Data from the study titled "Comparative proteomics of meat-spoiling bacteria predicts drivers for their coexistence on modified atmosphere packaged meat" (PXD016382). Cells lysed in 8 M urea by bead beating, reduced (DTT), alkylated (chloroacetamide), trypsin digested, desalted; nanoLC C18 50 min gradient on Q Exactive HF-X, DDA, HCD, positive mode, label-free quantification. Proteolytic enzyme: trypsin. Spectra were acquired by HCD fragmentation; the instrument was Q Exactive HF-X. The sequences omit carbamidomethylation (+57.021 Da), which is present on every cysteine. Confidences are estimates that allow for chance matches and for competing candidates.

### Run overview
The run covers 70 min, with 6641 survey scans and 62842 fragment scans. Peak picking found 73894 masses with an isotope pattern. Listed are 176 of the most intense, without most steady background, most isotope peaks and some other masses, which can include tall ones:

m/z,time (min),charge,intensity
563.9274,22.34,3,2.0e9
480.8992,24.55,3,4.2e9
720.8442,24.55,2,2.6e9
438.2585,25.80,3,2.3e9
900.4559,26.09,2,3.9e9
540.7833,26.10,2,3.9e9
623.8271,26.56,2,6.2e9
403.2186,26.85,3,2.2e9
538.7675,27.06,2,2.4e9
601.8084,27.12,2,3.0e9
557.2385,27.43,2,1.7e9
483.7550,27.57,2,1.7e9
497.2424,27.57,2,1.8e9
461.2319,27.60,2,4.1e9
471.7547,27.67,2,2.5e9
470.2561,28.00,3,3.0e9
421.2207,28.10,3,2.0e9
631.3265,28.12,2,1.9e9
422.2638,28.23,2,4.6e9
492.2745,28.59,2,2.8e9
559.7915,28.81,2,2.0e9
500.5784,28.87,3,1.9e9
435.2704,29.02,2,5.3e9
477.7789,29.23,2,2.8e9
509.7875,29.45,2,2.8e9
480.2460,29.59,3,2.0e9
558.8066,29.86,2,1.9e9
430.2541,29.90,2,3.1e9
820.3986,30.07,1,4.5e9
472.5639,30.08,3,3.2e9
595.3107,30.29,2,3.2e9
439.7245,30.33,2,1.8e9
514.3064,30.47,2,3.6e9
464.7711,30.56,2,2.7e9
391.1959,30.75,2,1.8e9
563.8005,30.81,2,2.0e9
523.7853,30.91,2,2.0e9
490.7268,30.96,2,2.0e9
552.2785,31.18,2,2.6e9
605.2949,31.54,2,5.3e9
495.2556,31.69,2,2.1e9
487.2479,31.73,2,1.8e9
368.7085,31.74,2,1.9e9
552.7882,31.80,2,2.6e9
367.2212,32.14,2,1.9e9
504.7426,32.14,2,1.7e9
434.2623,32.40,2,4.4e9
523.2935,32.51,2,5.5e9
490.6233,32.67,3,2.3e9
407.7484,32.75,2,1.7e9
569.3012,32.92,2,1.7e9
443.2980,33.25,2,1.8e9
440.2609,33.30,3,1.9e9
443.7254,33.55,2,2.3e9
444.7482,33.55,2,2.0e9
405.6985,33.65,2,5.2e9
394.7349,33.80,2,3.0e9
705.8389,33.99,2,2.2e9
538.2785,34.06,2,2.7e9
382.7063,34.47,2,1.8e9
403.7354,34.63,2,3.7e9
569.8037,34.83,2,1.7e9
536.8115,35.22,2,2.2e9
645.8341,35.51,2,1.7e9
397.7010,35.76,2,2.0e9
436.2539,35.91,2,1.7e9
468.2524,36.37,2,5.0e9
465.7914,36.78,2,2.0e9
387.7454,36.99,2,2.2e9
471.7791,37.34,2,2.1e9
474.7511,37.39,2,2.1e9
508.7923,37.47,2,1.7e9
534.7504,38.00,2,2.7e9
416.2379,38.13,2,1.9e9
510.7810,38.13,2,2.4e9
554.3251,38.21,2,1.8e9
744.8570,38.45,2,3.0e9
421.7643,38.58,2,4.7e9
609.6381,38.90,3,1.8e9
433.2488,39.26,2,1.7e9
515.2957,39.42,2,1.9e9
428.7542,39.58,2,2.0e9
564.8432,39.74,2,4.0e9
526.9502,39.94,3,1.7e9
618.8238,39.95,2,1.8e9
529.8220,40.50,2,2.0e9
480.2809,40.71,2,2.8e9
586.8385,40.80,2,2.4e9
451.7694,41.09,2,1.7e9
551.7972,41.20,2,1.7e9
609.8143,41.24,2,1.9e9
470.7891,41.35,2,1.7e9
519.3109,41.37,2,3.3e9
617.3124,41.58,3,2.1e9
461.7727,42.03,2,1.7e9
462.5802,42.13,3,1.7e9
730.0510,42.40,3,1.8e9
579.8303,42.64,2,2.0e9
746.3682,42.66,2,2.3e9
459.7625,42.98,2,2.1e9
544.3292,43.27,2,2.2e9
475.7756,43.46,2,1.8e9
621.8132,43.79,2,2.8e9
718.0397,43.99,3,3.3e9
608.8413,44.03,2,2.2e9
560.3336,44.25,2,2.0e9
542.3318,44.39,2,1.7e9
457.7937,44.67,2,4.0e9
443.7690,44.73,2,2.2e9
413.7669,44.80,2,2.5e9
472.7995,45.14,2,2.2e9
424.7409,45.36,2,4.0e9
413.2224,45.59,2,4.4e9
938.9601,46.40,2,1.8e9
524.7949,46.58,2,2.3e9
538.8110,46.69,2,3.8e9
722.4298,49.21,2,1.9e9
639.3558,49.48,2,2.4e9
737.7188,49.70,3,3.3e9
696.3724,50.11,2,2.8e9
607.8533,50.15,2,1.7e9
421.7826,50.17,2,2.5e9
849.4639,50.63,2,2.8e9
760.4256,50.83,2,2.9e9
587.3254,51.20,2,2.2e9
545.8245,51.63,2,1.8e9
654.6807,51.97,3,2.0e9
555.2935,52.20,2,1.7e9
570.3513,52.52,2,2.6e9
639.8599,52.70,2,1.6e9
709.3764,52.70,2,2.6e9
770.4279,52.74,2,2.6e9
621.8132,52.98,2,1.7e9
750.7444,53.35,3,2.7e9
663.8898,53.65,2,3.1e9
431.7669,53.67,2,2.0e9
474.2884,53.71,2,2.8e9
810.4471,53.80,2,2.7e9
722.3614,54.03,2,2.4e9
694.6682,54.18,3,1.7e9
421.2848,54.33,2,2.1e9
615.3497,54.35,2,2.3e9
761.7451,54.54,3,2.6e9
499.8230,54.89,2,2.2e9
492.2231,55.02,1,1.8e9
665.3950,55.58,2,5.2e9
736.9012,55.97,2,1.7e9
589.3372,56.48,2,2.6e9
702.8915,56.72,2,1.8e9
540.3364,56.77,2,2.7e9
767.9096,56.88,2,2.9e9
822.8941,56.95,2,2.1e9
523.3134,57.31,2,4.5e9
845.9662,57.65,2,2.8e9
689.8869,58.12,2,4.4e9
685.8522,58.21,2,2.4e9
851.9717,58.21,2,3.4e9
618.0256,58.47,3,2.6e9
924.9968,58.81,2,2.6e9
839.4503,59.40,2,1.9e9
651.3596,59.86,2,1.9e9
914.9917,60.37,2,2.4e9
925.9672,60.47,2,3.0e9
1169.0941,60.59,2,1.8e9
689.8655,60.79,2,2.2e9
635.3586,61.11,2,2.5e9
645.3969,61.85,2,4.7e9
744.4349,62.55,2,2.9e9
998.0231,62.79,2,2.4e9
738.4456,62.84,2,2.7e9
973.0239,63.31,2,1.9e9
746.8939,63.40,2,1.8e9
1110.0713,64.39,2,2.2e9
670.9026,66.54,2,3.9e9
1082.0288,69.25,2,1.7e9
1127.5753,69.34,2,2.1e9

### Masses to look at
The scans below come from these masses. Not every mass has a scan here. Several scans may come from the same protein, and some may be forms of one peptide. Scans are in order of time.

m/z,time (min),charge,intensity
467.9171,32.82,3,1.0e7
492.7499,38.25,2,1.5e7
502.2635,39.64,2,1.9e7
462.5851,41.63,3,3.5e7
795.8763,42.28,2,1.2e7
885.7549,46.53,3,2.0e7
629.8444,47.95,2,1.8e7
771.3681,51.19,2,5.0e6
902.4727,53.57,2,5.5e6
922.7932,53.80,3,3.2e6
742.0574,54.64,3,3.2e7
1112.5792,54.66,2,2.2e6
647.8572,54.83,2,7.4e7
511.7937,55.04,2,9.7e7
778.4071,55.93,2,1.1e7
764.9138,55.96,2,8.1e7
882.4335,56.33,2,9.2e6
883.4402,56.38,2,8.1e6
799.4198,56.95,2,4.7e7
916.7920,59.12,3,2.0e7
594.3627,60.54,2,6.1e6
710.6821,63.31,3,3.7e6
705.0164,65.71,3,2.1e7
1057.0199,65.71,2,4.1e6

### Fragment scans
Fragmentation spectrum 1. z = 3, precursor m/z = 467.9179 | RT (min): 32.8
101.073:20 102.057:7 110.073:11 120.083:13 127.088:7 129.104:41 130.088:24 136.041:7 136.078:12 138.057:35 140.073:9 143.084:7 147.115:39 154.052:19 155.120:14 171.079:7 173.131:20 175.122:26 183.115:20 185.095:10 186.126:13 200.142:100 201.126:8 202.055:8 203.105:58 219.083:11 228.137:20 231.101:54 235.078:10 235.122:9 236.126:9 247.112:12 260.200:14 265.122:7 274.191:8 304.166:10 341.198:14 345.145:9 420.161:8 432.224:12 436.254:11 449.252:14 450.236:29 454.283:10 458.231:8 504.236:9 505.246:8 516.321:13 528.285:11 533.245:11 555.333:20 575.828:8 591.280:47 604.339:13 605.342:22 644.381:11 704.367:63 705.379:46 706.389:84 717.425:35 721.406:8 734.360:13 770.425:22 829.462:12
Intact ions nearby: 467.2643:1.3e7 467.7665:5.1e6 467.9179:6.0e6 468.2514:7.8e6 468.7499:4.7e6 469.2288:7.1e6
Peak assignments: Imm-Q (101.07), Imm-H (110.07), y1-H2O (129.10), y1-NH3 (130.09), y1 (147.12), b2-CH4SO (171.08), b2 (235.08), y3 (341.20), b4 (420.16), y4 (454.28), b5 (533.25), y5 (555.33), y11-NH3(2+) (575.83), y7 (770.43)
Proposed peptide: SM(ox)QGIVSQTIGHK (0.90)
From: Ribonuclease R (rnr, A0AAW9JXW4)

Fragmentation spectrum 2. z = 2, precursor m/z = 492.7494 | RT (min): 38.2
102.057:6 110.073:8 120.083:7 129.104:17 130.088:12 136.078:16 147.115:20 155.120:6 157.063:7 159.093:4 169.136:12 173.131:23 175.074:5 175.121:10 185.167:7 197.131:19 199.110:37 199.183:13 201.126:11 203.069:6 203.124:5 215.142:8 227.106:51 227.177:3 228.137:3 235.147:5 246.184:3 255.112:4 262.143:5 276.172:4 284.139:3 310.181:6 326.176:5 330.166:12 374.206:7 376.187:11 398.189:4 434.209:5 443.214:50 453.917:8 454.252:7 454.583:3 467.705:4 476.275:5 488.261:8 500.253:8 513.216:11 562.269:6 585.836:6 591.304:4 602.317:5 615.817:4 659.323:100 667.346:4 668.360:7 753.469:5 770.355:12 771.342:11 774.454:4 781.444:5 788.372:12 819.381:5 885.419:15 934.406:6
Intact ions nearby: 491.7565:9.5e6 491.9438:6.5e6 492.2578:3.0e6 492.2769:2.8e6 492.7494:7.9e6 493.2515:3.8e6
Peak assignments: Imm-E (102.06), y1-H2O (129.10), y1-NH3 (130.09), y1 (147.12), Imm-W (159.09), a2 (169.14), b2 (197.13), int PE-CO (199.11), int PE (227.11), y2 (262.14), b3 (326.18), y5(2+) (330.17), y3 (376.19), int PWN (398.19), y7-H2O(2+) (434.21), y7(2+) (443.21), int PWND (513.22), y4 (562.27), b5-H2O (591.30), y5 (659.32), y6-H2O (770.36), y6-NH3 (771.34), y6 (788.37), y7 (885.42)
Proposed peptide: VPEPWNDK (0.99)
From: Ribonuclease R (rnr, A0AAW9JXW4)

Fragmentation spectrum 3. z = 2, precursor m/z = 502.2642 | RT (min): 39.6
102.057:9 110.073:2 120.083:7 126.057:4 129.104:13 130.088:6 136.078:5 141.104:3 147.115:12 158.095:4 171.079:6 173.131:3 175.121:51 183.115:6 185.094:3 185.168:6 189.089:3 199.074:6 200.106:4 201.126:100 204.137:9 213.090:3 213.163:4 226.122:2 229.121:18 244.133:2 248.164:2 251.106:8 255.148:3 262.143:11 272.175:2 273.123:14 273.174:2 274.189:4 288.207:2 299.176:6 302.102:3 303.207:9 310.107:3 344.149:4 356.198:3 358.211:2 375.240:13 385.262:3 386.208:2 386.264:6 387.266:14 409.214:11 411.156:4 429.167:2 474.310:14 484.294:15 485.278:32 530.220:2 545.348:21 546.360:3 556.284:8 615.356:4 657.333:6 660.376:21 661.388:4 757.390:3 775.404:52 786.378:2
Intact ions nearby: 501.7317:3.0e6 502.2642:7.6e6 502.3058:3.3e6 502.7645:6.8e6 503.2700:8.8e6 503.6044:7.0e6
Peak assignments: y1-NH3 (158.10), y1 (175.12), a2 (201.13), b2 (229.12), y5(2+) (273.17), y2 (274.19), int DDA (302.10), b3 (344.15), y3-NH3 (358.21), y3 (375.24), y4 (474.31), b5 (530.22), y5 (545.35), y6 (660.38), y7-H2O (757.39), y7 (775.40)
Proposed peptide: DLDDAVTVR (0.99)
From: Ribonuclease R (rnr, A0AAW9JXW4)
Another precursor seems to contribute: ESETFFDK, 2+, precursor 501.73. Ions: y1 (147.12), y2 (262.14), y3 (409.21), y4 (556.28), y5 (657.33), y6 (786.38)

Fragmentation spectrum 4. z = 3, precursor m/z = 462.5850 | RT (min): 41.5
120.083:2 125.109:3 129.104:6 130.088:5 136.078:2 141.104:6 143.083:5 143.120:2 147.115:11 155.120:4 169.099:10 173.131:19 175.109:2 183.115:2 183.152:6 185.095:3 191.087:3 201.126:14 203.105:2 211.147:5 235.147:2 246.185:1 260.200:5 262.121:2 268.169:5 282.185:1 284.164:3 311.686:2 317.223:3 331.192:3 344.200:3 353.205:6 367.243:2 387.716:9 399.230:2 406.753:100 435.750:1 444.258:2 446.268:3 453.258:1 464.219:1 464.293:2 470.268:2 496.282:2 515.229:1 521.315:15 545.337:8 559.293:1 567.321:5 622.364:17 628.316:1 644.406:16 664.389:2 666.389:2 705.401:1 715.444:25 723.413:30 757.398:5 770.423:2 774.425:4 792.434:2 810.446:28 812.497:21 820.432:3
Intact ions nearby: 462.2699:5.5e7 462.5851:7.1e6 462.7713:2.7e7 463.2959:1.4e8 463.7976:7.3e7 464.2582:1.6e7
Peak assignments: y1-NH3 (130.09), y1 (147.12), a2 (191.09), y7 (770.42)
Proposed peptide: SMQGIVSQTIGHK (0.60)
From: Ribonuclease R (rnr, A0AAW9JXW4), if the peptide is right

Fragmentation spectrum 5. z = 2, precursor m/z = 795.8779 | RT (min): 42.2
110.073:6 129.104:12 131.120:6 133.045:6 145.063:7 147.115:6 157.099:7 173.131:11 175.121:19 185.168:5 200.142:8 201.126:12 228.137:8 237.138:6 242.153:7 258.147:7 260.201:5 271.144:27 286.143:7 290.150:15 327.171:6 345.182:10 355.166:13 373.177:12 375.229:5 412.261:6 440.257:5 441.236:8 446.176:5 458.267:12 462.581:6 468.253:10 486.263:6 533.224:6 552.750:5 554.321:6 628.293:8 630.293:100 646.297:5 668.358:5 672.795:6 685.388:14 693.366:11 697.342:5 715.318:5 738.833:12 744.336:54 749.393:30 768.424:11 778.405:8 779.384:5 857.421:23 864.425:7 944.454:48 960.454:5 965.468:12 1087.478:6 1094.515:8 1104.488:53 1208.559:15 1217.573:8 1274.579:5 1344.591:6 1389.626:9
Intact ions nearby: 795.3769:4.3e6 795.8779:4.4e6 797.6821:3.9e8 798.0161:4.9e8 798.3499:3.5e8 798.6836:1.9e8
Peak assignments: Imm-C(cam) (133.05), a2 (173.13), y1 (175.12), int LN-CO (200.14), b2 (201.13), int LN (228.14), int N(deam)GL (286.14), y2 (290.15), a4 (345.18), b4-H2O (355.17), b4 (373.18), int N(deam)GLC (446.18), a5 (458.27), b5-H2O (468.25), b5 (486.26), y9(2+) (552.75), y5 (630.29), b6 (646.30), b7-H2O (715.32), y13(2+) (738.83), y6 (744.34), y7 (857.42), y8 (944.45), b9 (960.45), y9 (1104.49), y10 (1217.57), y12 (1389.63)
Proposed peptide: LSN(deam)GLCSLNPNEDR isolated at M+1 (0.90)
From: Ribonuclease R (rnr, A0AAW9JXW4)

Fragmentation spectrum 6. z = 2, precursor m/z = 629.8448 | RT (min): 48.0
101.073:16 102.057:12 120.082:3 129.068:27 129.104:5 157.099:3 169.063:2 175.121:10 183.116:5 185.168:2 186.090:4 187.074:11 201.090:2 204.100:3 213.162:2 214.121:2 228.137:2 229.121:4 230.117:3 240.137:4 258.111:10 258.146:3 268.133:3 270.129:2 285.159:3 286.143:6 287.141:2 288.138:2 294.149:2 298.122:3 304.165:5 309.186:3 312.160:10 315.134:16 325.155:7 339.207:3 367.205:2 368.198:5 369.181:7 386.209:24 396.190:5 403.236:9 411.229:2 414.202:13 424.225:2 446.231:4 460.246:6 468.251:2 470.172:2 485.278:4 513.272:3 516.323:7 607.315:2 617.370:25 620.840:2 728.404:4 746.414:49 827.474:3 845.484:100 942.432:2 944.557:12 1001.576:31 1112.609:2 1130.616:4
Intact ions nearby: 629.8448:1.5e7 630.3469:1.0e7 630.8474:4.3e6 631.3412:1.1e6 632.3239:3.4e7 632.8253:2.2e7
Peak assignments: a2 (101.07), Imm-E (102.06), b2 (129.07), int GV-CO (129.10), int GV (157.10), int EG-H2O (169.06), y1 (175.12), int IV-CO (185.17), int EG (187.07), int AE (201.09), int IV (213.16), int VE (229.12), a3 (230.12), b3 (258.11), int EGV-H2O (268.13), int EGV (286.14), y2-NH3 (287.14), y2 (304.17), b4 (315.13), y3-NH3 (386.21), b5-H2O (396.19), y3 (403.24), b5 (414.20), a6 (485.28), b6 (513.27), y4 (516.32), y5 (617.37), precursor-H2O(2+) (620.84), y6-H2O (728.40), y6 (746.41), y7-H2O (827.47), y7 (845.48), y8 (944.56), y9 (1001.58), y10-H2O (1112.61), y10 (1130.62)
Proposed peptide: GAEGVVETIVER (0.99)
From: Ribonuclease R (rnr, A0AAW9JXW4)

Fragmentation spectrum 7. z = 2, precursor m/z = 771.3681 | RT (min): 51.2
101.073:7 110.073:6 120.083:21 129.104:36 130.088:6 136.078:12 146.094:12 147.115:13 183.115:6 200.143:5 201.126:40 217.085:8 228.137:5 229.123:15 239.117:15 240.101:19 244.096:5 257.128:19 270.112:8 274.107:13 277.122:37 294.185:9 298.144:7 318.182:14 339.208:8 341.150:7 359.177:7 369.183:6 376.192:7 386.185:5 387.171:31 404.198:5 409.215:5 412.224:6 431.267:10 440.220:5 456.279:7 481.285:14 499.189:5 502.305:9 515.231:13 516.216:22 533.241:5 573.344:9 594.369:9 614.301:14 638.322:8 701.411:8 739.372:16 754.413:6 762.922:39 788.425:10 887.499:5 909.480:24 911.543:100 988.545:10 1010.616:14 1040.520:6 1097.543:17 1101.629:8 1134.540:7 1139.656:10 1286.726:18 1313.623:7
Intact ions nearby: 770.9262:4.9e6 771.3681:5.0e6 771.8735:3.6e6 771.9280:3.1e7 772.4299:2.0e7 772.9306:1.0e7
Peak assignments: Imm-F (120.08), y1-H2O (129.10), y1-NH3 (130.09), y1 (147.12), a2 (201.13), b2 (229.12), int SEG (274.11), y2 (294.19), b3-H2O (298.14), int GMGL (359.18), y3 (409.22), y6 (638.32), y7 (739.37), y9 (909.48), y10 (1040.52), y11 (1097.54), y13 (1313.62)
Proposed peptide: DISEGMGLTSAADFK (0.90)
From: Ribonuclease R (rnr, A0AAW9JXW4)
Another precursor seems to contribute: QQFEVPIQAAIGNK, 2+, precursor 771.93. Ions: b2 (257.13), y3 (318.18), b3 (404.20), y4 (431.27), y5 (502.31), b4 (533.24), y6 (573.34), y9 (911.54), y10 (1010.62), y11 (1139.66), y12 (1286.73)

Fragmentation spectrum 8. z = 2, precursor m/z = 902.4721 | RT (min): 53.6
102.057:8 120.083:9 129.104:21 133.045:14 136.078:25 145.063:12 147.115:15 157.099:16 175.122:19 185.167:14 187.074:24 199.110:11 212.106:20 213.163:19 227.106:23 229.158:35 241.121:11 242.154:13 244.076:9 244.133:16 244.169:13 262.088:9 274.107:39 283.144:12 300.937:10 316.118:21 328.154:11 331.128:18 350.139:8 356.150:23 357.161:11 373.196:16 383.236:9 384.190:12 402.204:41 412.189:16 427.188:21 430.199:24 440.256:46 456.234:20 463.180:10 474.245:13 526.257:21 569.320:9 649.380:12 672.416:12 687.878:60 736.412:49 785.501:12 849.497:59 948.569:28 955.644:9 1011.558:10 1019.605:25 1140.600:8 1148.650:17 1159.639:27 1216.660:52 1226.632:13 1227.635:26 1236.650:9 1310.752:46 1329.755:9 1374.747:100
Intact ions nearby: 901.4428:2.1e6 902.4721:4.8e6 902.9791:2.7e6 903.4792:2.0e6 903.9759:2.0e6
Peak assignments: Imm-E (102.06), a2 (129.10), b2 (157.10), y1 (175.12), b3 (244.13), int SGE (274.11), b4-H2O (283.14), int EPE (356.15), a5 (402.20), b5-H2O (412.19), int PEEA (427.19), b5 (430.20), int PEEAV (526.26), y5 (649.38), y6-CH4SO (672.42), y12(2+) (687.88), y6 (736.41), y7-CH4SO (785.50), y7 (849.50), y8 (948.57), y9 (1019.61), y10 (1148.65), y12-CH4SO (1310.75), y12 (1374.75)
Proposed peptide: GVSGEPEEAVISTM(ox)LLR (0.99)
From: Ribonuclease R (rnr, A0AAW9JXW4)

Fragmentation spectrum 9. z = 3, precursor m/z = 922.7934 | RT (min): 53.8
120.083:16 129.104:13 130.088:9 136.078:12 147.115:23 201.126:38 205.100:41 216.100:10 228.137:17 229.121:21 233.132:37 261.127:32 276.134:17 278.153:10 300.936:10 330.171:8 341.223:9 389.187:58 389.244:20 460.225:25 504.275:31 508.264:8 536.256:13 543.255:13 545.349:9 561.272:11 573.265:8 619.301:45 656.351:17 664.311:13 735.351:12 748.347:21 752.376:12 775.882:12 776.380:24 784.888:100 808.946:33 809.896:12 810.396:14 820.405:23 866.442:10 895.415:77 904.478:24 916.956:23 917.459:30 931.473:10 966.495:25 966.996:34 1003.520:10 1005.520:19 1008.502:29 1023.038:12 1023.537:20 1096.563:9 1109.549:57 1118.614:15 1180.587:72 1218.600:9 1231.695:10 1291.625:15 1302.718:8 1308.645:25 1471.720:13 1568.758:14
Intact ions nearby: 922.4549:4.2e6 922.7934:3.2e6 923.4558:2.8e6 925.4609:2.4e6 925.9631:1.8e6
Peak assignments: a2 (201.13), b2 (229.12), b3 (330.17), y5 (545.35), b5 (573.27), y14(2+) (752.38), y15(2+) (809.90), y15(2+)+i (810.40), y16(2+) (866.44), y17(2+) (916.96), y17(2+)+i (917.46), y18(2+) (966.50), y18(2+)+i (967.00), y9 (1003.52), y19(2+) (1023.04), y19(2+)+i (1023.54), y20(2+) (1096.56)
Proposed peptide: DLTNEM(ox)IVTIDGEDAKDLDDAVTVR isolated at M+2 (0.90)
From: Ribonuclease R (rnr, A0AAW9JXW4)

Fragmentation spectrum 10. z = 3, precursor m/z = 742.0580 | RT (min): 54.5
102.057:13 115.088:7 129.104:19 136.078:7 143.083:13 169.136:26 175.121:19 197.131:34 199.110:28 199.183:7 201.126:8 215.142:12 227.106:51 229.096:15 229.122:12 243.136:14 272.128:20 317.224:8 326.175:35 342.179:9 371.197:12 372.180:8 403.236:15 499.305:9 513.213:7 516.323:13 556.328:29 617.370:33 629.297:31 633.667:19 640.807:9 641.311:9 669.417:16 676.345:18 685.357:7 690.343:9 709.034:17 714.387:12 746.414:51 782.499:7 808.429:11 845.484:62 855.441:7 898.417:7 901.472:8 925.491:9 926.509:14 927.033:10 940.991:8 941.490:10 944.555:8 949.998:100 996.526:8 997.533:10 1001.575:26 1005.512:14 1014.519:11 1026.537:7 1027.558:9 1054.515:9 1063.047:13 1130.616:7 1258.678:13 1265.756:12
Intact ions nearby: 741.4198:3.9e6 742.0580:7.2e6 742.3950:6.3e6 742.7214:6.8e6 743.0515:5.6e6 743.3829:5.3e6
Relative to scan 6, the neutral mass is about 965.48 Da heavier. Recurring here: scan 6's y3, y4, y5, y6, y7, y8, y9 and y10.
Peak assignments: Imm-E (102.06), a2 (169.14), y1 (175.12), b2 (197.13), int PE-CO (199.11), int VE-CO (201.13), int TI (215.14), int PE (227.11), int VE (229.12), b3 (326.18), y3 (403.24), int PWND (513.21), y4 (516.32), y5 (617.37), y17(3+) (633.67), b12(2+) (640.81), int PWNDK (641.31), b13(2+) (690.34), y19(3+) (709.03), y6 (746.41), y15(2+) (808.43), y7 (845.48), y16(2+) (901.47), y17-H2O(2+) (940.99), y17-NH3(2+) (941.49), y8 (944.56), y17(2+) (950.00), y9 (1001.58), y18-H2O(2+) (1005.51), y18(2+) (1014.52), y19(2+) (1063.05), y10 (1130.62), y12 (1258.68)
Proposed peptide: VPEPWNDKGAEGVVETIVER (0.99)
From: Ribonuclease R (rnr, A0AAW9JXW4)

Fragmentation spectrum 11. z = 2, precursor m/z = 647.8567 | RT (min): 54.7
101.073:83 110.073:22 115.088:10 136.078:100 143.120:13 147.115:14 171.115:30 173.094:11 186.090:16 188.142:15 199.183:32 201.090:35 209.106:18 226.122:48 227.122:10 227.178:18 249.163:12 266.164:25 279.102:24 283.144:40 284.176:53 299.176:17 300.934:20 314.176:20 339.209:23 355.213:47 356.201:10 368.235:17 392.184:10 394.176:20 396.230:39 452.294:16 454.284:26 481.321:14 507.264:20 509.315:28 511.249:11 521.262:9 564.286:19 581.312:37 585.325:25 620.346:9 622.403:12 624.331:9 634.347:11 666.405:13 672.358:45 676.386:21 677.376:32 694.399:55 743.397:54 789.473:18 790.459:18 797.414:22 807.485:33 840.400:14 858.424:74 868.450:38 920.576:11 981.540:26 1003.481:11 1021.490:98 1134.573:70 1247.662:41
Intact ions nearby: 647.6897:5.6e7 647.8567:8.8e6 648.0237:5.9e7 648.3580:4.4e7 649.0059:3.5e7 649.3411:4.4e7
Peak assignments: Imm-Y (136.08), y1 (147.12), a2 (173.09), b2 (201.09), b3 (314.18), y5 (521.26), y6 (634.35), y7 (797.41), y8 (868.45), y9 (981.54)
Proposed peptide: EAIIAYLEGSTK (0.98)
From: Ribonuclease R (rnr, A0AAW9JXW4)
Another precursor seems to contribute: LGQGPQIIIYDASMVAHK, 3+, precursor 647.69. Ions: b2 (171.12), y2 (284.18), b3 (299.18), y3 (355.21), y4 (454.28), b6 (581.31), y5 (585.33), y6 (672.36), b7 (694.40), y7 (743.40), b8 (807.49), y8 (858.42), y9 (1021.49), y10 (1134.57), y11 (1247.66)

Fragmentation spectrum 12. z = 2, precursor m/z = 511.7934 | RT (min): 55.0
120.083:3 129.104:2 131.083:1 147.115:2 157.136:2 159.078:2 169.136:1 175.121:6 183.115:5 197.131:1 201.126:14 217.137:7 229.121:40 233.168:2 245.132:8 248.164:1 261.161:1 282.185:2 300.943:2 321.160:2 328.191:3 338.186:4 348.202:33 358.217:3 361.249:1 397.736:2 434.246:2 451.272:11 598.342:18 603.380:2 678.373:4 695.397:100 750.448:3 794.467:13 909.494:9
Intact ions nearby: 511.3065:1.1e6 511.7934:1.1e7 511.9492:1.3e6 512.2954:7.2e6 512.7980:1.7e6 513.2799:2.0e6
Peak assignments: Imm-F (120.08), int VP-CO (169.14), y1 (175.12), int VP (197.13), a2 (201.13), int PF-CO (217.14), b2 (229.12), int FI-CO (233.17), int PF (245.13), int FI (261.16), y2-NH3 (321.16), b3 (328.19), y2 (338.19), y5(2+) (348.20), int PFI (358.22), y6(2+) (397.74), y3-NH3 (434.25), y3 (451.27), y4 (598.34), y5-NH3 (678.37), y5 (695.40), y6 (794.47), y7 (909.49)
Proposed peptide: LDVPFIYR (0.99)
From: Ribonuclease R (rnr, A0AAW9JXW4)

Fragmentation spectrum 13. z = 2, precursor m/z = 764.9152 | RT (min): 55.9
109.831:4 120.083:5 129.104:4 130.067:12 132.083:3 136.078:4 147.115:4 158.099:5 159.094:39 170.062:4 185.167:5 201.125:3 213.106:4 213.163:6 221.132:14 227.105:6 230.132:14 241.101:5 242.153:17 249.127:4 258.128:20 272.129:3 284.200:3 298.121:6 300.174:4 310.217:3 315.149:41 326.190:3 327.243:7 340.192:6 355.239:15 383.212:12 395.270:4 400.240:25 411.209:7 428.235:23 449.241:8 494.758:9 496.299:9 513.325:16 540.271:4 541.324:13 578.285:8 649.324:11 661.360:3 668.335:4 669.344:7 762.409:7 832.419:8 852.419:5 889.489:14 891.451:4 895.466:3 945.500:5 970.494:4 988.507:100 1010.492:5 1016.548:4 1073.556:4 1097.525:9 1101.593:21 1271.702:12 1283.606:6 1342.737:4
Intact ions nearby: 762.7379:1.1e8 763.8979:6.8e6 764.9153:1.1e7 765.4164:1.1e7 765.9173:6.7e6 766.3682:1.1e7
Peak assignments: y1-H2O (129.10), y1 (147.12), Imm-W (159.09), int PE (227.11), a2 (230.13), int AGL (242.15), b2 (258.13), int GLL (284.20), b3 (315.15), int LPE (340.19), int AGLL (355.24), a4 (400.24), b4 (428.24), y4 (449.24), y9(2+) (494.76), a5 (513.33), int PEIAE (540.27), b5 (541.32), y5 (578.29), y6 (649.32), int PEIAEQ (668.34), y7 (762.41), y8 (891.45), y9-H2O (970.49), y9 (988.51), y10 (1101.59), y12 (1271.70), y13 (1342.74)
Proposed peptide: WAGLLPEIAEQSSK (0.99)
From: Ribonuclease R (rnr, A0AAW9JXW4)

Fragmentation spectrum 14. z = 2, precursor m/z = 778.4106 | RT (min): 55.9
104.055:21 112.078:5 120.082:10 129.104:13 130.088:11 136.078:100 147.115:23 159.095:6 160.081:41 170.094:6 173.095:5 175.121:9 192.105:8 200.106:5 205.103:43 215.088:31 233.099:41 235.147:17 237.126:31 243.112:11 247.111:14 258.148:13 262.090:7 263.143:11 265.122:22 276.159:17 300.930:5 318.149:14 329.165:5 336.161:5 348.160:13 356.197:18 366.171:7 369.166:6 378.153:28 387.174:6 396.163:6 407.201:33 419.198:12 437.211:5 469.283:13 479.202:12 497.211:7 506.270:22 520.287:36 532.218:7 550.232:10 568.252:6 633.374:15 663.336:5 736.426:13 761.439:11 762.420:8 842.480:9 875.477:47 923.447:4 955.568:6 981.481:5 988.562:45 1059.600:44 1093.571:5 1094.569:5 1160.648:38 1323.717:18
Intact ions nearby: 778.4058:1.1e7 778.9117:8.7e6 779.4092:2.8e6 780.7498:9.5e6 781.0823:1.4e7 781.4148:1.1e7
Peak assignments: Imm-M (104.06), y1-H2O (129.10), y1-NH3 (130.09), Imm-Y (136.08), y1 (147.12), int TA (173.10), a2 (205.10), b2-H2O (215.09), b2 (233.10), int TY-CO (237.13), int NQ (243.11), int TY-H2O (247.11), y2-H2O (258.15), int TY (265.12), y2 (276.16), int YTA-H2O (318.15), int YTA (336.16), int TYT-H2O (348.16), int INQ (356.20), int TYT (366.17), b3-H2O (378.15), b3 (396.16), y3 (407.20), int TYTA (437.21), int INQI (469.28), b4-H2O (479.20), b4 (497.21), y4 (520.29), b5 (568.25), y5 (633.37), y6 (761.44), y7 (875.48), b8 (923.45), y8 (988.56), y9 (1059.60), y10 (1160.65), y11 (1323.72)
Proposed peptide: MTYTAINQILMEK (0.99)
From: Ribonuclease R (rnr, A0AAW9JXW4)

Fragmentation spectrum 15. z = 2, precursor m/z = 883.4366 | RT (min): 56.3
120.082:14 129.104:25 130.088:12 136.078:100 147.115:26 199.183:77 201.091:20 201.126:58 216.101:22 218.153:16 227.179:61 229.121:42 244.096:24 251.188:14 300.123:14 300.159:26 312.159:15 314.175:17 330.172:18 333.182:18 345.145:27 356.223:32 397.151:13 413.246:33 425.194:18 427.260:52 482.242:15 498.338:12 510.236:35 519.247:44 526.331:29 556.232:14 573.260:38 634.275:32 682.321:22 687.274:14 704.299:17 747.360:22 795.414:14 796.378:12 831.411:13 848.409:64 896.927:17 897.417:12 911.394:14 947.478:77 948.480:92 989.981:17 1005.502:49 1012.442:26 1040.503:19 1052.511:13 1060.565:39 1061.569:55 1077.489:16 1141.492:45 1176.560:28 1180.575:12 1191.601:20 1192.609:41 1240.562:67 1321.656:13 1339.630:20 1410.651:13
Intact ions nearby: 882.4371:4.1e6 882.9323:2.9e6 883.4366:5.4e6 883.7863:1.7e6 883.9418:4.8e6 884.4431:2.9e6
Peak assignments: y1-H2O (129.10), y1-NH3 (130.09), y1 (147.12), a2 (201.13), y2 (218.15), b2 (229.12), b3-H2O (312.16), b3 (330.17), y3 (333.18), int TNE (345.15), y5 (519.25), b5-NH3 (556.23), b5 (573.26), y6 (634.28), b6-NH3 (687.27), b6 (704.30), y7 (747.36), y8 (848.41), y9 (947.48), y9+i (948.48), y10 (1060.57), y10+i (1061.57), y11 (1191.60), y11+i (1192.61)
Proposed peptide: DLTNEMIVTIDGEDAK isolated at M+2 (0.99)
From: Ribonuclease R (rnr, A0AAW9JXW4)

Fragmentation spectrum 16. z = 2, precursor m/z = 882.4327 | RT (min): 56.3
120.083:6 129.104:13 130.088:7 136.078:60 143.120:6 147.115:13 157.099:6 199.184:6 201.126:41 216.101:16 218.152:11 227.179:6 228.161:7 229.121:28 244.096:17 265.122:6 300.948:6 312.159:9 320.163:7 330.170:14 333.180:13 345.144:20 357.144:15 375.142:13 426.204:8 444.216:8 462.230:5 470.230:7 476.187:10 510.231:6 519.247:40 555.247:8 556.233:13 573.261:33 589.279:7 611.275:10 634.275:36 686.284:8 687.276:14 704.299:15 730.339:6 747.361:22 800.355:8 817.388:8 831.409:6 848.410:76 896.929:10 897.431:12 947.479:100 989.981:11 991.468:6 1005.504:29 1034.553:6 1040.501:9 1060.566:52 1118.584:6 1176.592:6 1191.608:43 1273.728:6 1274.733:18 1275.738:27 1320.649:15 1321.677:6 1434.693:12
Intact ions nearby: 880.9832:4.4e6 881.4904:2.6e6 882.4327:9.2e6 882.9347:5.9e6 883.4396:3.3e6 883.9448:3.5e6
Peak assignments: y1-H2O (129.10), y1-NH3 (130.09), y1 (147.12), a2 (201.13), int TN (216.10), y2 (218.15), b2 (229.12), int NE (244.10), b3-H2O (312.16), b3 (330.17), y3 (333.18), int TNE (345.14), b4-H2O (426.20), b4 (444.22), y4 (462.23), int TNEM (476.19), y5 (519.25), b5-H2O (555.25), b5-NH3 (556.23), b5 (573.26), y6 (634.28), b6-H2O (686.28), b6-NH3 (687.28), b6 (704.30), y7-NH3 (730.34), y7 (747.36), b7-NH3 (800.36), b7 (817.39), y8 (848.41), y9 (947.48), y10 (1060.57), y11 (1191.61), y12 (1320.65), y13 (1434.69)
Proposed peptide: DLTNEMIVTIDGEDAK (0.99)
From: Ribonuclease R (rnr, A0AAW9JXW4)

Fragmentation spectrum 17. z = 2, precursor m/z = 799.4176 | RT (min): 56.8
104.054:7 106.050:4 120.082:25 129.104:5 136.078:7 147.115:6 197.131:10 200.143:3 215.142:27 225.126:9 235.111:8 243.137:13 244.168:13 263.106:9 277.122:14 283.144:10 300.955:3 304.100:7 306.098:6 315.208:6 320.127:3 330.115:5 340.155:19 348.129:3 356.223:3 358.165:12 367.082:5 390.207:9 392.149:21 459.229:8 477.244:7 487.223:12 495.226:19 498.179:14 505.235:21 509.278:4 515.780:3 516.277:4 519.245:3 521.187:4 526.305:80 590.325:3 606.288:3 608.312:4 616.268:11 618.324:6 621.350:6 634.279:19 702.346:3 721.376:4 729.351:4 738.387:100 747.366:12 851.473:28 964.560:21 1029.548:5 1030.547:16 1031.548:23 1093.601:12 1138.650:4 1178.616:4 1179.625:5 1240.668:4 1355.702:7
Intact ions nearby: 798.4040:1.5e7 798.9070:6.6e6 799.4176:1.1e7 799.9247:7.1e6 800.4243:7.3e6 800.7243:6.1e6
Peak assignments: Imm-F (120.08), y1-H2O (129.10), y1 (147.12), a2 (215.14), b2-H2O (225.13), int DF-CO (235.11), b2 (243.14), y2 (244.17), int DF (263.11), int FE (277.12), int PNA (283.14), y3 (315.21), b3-H2O (340.16), int ELI (356.22), b3 (358.17), int FEL (390.21), int DFE (392.15), a4 (477.24), b4-H2O (487.22), int PDPNA (495.23), b4 (505.24), y5-NH3 (509.28), y5 (526.31), a5 (606.29), b5-H2O (616.27), b5 (634.28), b6-H2O (729.35), y7 (738.39), b6 (747.37), y8 (851.47), y9 (964.56), y10 (1093.60), y11 (1240.67), y12 (1355.70)
Proposed peptide: EIDFELIPDPNAPK (0.99)
From: Ribonuclease R (rnr, A0AAW9JXW4)

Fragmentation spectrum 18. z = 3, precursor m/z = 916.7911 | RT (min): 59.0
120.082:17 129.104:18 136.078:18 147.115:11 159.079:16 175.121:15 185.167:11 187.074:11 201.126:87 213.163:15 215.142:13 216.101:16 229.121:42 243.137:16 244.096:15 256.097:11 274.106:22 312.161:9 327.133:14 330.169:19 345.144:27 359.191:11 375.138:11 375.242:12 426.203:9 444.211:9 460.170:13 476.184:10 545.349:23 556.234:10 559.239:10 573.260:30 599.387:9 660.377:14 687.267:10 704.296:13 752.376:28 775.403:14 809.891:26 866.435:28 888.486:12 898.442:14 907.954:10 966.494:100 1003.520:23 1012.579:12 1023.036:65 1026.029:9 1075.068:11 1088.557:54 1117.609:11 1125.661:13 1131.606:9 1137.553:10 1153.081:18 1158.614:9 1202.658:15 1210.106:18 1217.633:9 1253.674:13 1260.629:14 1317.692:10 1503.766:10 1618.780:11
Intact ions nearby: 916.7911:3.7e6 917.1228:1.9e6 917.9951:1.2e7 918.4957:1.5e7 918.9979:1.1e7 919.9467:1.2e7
Against scan 16, the neutral mass is about 984.50 Da heavier. Recurring here: that scan's b2, b3, b4, b5 and b6. Shifted by that mass: that scan's y1 to 1131.61 (y10 here), y2 to 1202.66 (y11 here), y3 to 1317.69 (y12 here), y5 to 1503.77 (y14 here), y6 to 1618.78 (y15 here).
Peak assignments: int GE-CO (159.08), y1 (175.12), int IV-CO (185.17), int GE (187.07), a2 (201.13), int IV (213.16), int LT (215.14), int TN (216.10), b2 (229.12), int NE (244.10), b3-H2O (312.16), int TNE-H2O (327.13), b3 (330.17), int TNE (345.14), int NEM (375.14), y3 (375.24), b4-H2O (426.20), b4 (444.21), int TNEM (476.18), y5 (545.35), b5-NH3 (556.23), b5 (573.26), y6 (660.38), b6-NH3 (687.27), b6 (704.30), y14(2+) (752.38), y7 (775.40), y15(2+) (809.89), y16(2+) (866.44), y8 (888.49), b8-H2O (898.44), y17-H2O(2+) (907.95), y18(2+) (966.49), y9 (1003.52), y19(2+) (1023.04), y20(2+) (1088.56), y10 (1131.61), y21(2+) (1153.08), y11 (1202.66), y22(2+) (1210.11), y23(2+) (1260.63), y12 (1317.69), y14 (1503.77), y15 (1618.78)
Proposed peptide: DLTNEMIVTIDGEDAKDLDDAVTVR (0.99)
From: Ribonuclease R (rnr, A0AAW9JXW4)

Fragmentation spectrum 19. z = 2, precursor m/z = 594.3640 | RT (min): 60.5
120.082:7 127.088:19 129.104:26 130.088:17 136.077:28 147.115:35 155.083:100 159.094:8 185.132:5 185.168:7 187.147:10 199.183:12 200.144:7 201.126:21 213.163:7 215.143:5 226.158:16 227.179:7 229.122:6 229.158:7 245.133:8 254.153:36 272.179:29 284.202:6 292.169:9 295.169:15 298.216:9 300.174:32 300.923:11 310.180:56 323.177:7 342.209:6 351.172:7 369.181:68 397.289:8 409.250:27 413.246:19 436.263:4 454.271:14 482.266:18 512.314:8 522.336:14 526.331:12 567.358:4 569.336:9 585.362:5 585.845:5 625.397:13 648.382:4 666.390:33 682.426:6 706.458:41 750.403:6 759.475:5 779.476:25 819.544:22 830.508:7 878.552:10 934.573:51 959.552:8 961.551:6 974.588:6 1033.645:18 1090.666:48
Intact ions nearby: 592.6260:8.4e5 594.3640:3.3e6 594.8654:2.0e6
Peak assignments: a2 (127.09), y1-H2O (129.10), y1-NH3 (130.09), Imm-Y (136.08), y1 (147.12), b2 (155.08), int LA (185.13), int IV-CO (185.17), int IL-CO (199.18), int DI-CO (201.13), int IV (213.16), a3 (226.16), int IL (227.18), int DI (229.12), b3 (254.15), int AIV (284.20), y2-H2O (292.17), int ILA (298.22), y2 (310.18), int DIL (342.21), b4-H2O (351.17), b4 (369.18), int LAIV (397.29), y3 (409.25), int DILA (413.25), a5 (454.27), b5 (482.27), y4 (522.34), precursor-H2O(2+) (585.36), precursor-NH3(2+) (585.85), b7-H2O (648.38), b7 (666.39), y6 (706.46), b8 (779.48), y7 (819.54), b9 (878.55), y8 (934.57), y9 (1033.65), y10 (1090.67)
Proposed peptide: PGVDILAIVYK (0.99)
From: Ribonuclease R (rnr, A0AAW9JXW4)

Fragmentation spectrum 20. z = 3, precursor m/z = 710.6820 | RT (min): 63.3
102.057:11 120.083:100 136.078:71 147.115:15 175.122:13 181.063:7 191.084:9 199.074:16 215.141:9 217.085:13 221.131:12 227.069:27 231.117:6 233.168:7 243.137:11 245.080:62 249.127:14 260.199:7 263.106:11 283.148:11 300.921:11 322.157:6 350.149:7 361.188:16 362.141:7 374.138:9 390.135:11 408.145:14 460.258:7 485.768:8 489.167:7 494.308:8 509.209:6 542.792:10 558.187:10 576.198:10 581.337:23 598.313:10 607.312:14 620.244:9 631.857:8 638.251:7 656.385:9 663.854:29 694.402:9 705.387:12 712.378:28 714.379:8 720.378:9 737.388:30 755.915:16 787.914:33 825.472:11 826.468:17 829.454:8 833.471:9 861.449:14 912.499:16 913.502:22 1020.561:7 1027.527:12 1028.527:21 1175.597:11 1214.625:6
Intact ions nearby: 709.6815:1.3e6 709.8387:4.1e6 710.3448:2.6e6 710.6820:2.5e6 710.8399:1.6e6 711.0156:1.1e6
Peak assignments: a1 (102.06), Imm-F (120.08), Imm-Y (136.08), y1 (175.12), int IE-CO (215.14), a2 (217.09), int FT-CO (221.13), b2-H2O (227.07), int FT-H2O (231.12), int IE (243.14), b2 (245.08), int FT (249.13), y3 (361.19), b3-H2O (390.14), b3 (408.15), y4 (460.26), y8(2+) (485.77), y9(2+) (542.79), y10(2+) (607.31), y11-CH4SO(2+) (631.86), b5-H2O (638.25), y6-CH4SO (656.39), y11(2+) (663.85), y12-CH4SO(2+) (705.39), y6 (720.38), y12(2+) (737.39), y13-CH4SO(2+) (755.92), y13(2+) (787.91), y14-CH4SO(2+) (829.45), y7 (833.47), y14(2+) (861.45)
Proposed peptide: EDYFTFIENHLM(ox)LVGER isolated at M+1 (0.99)
From: Ribonuclease R (rnr, A0AAW9JXW4)

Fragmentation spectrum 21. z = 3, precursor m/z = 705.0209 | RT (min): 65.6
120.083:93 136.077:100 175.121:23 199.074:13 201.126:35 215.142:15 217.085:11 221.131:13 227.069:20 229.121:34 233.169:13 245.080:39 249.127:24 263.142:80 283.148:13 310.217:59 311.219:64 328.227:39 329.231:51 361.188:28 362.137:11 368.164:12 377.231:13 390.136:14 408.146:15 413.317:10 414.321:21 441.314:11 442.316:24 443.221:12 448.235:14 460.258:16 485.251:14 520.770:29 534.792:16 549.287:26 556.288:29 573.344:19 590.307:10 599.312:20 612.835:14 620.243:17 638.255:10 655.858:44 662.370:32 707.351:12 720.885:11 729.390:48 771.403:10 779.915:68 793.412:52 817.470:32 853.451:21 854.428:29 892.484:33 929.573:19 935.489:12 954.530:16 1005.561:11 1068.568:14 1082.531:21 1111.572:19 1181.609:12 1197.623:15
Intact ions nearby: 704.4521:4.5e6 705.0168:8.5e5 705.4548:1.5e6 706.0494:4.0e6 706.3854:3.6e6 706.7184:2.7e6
Peak assignments: Imm-F (120.08), Imm-Y (136.08), y1 (175.12), a2 (217.09), int FT-CO (221.13), b2-H2O (227.07), b2 (245.08), int FT (249.13), y3 (361.19), b3-H2O (390.14), b3 (408.15), y4 (460.26), y9(2+) (534.79), y5 (573.34), y10-H2O(2+) (590.31), y10(2+) (599.31), b5-H2O (638.26), y11(2+) (655.86), y12-NH3(2+) (720.89), y12(2+) (729.39), y13-NH3(2+) (771.40), y13(2+) (779.92), y7 (817.47), y14(2+) (853.45), y8 (954.53), y9 (1068.57), y10 (1197.62)
Proposed peptide: EDYFTFIENHLMLVGER (0.90)
From: Ribonuclease R (rnr, A0AAW9JXW4)
Another precursor seems to contribute: DIVDLFMDSGLGK, 2+, precursor 705.36. Ions: b2 (229.12), b4 (443.22), y7 (707.35), y10 (1082.53), y11 (1181.61)

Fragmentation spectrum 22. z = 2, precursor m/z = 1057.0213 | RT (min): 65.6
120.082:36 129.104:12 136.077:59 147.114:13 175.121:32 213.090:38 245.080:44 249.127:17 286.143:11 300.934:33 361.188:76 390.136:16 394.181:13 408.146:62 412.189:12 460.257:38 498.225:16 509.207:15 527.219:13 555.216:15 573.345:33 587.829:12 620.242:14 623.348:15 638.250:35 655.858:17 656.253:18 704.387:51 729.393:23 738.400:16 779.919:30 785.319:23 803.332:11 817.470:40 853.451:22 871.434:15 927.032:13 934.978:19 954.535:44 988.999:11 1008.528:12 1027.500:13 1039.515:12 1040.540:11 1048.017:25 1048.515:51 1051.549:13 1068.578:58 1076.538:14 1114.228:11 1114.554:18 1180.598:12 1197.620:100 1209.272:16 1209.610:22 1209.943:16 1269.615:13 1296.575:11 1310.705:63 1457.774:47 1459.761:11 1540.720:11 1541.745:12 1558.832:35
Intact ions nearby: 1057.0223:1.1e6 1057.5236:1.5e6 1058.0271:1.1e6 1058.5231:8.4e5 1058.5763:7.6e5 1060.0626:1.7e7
Same neutral mass as scan 21, at another charge and at about the same time. The peaks in common include that scan's y7, y8, y9, y10, y11(2+), y12(2+), y13(2+) and y14(2+).
Peak assignments: Imm-F (120.08), Imm-Y (136.08), y1 (175.12), b2 (245.08), int FT (249.13), int VGE (286.14), y3 (361.19), b3-H2O (390.14), int YFT-H2O (394.18), b3 (408.15), int YFT (412.19), y4 (460.26), a4 (527.22), b4 (555.22), y5 (573.35), b5-H2O (638.25), y11(2+) (655.86), y6 (704.39), y12(2+) (729.39), y13(2+) (779.92), b6-H2O (785.32), b6 (803.33), y7 (817.47), y14(2+) (853.45), y15(2+) (934.98), y8 (954.54), precursor-H2O(2+) (1048.02), precursor-NH3(2+) (1048.52), y9-NH3 (1051.55), y9 (1068.58), y10-NH3 (1180.60), y10 (1197.62), b10 (1296.58), y11 (1310.71), y12 (1457.77), y13 (1558.83)
Proposed peptide: EDYFTFIENHLMLVGER (0.99)
From: Ribonuclease R (rnr, A0AAW9JXW4)

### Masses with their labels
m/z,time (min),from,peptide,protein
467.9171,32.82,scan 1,SM(ox)QGIVSQTIGHK,rnr
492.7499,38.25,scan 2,VPEPWNDK,rnr
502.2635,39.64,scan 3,DLDDAVTVR,rnr
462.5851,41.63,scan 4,SMQGIVSQTIGHK (uncertain),"rnr, if the peptide is right"
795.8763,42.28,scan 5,LSN(deam)GLCSLNPNEDR isolated at M+1,rnr
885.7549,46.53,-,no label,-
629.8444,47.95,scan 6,GAEGVVETIVER,rnr
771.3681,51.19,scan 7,DISEGMGLTSAADFK,rnr
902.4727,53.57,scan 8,GVSGEPEEAVISTM(ox)LLR,rnr
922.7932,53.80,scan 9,DLTNEM(ox)IVTIDGEDAKDLDDAVTVR isolated at M+2,rnr
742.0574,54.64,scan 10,VPEPWNDKGAEGVVETIVER,rnr
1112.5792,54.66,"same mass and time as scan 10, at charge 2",VPEPWNDKGAEGVVETIVER,rnr
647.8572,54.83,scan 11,EAIIAYLEGSTK,rnr
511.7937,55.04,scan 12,LDVPFIYR,rnr
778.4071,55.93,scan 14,MTYTAINQILMEK,rnr
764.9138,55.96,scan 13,WAGLLPEIAEQSSK,rnr
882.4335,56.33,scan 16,DLTNEMIVTIDGEDAK,rnr
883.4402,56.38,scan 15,DLTNEMIVTIDGEDAK isolated at M+2,rnr
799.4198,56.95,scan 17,EIDFELIPDPNAPK,rnr
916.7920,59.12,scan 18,DLTNEMIVTIDGEDAKDLDDAVTVR,rnr
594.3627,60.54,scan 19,PGVDILAIVYK,rnr
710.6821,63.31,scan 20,EDYFTFIENHLM(ox)LVGER isolated at M+1,rnr
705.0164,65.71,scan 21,EDYFTFIENHLMLVGER,rnr
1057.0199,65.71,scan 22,EDYFTFIENHLMLVGER,rnr

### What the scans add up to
- Scans 1, 2, 3, 5, 6, 7, 8, 9, 10, 11, 12, 13, 14, 15, 16, 17, 18, 19, 20, 21 and 22: 17 peptides of Ribonuclease R (rnr, A0AAW9JXW4). These scans cover residues 9-20, 27-41, 119-138, 206-218, 221-231, 263-287, 338-351, 382-394, 479-486, 528-544, 601-614, 674-690 and 714-727 of its 807 residues. Scan 4 may belong here too.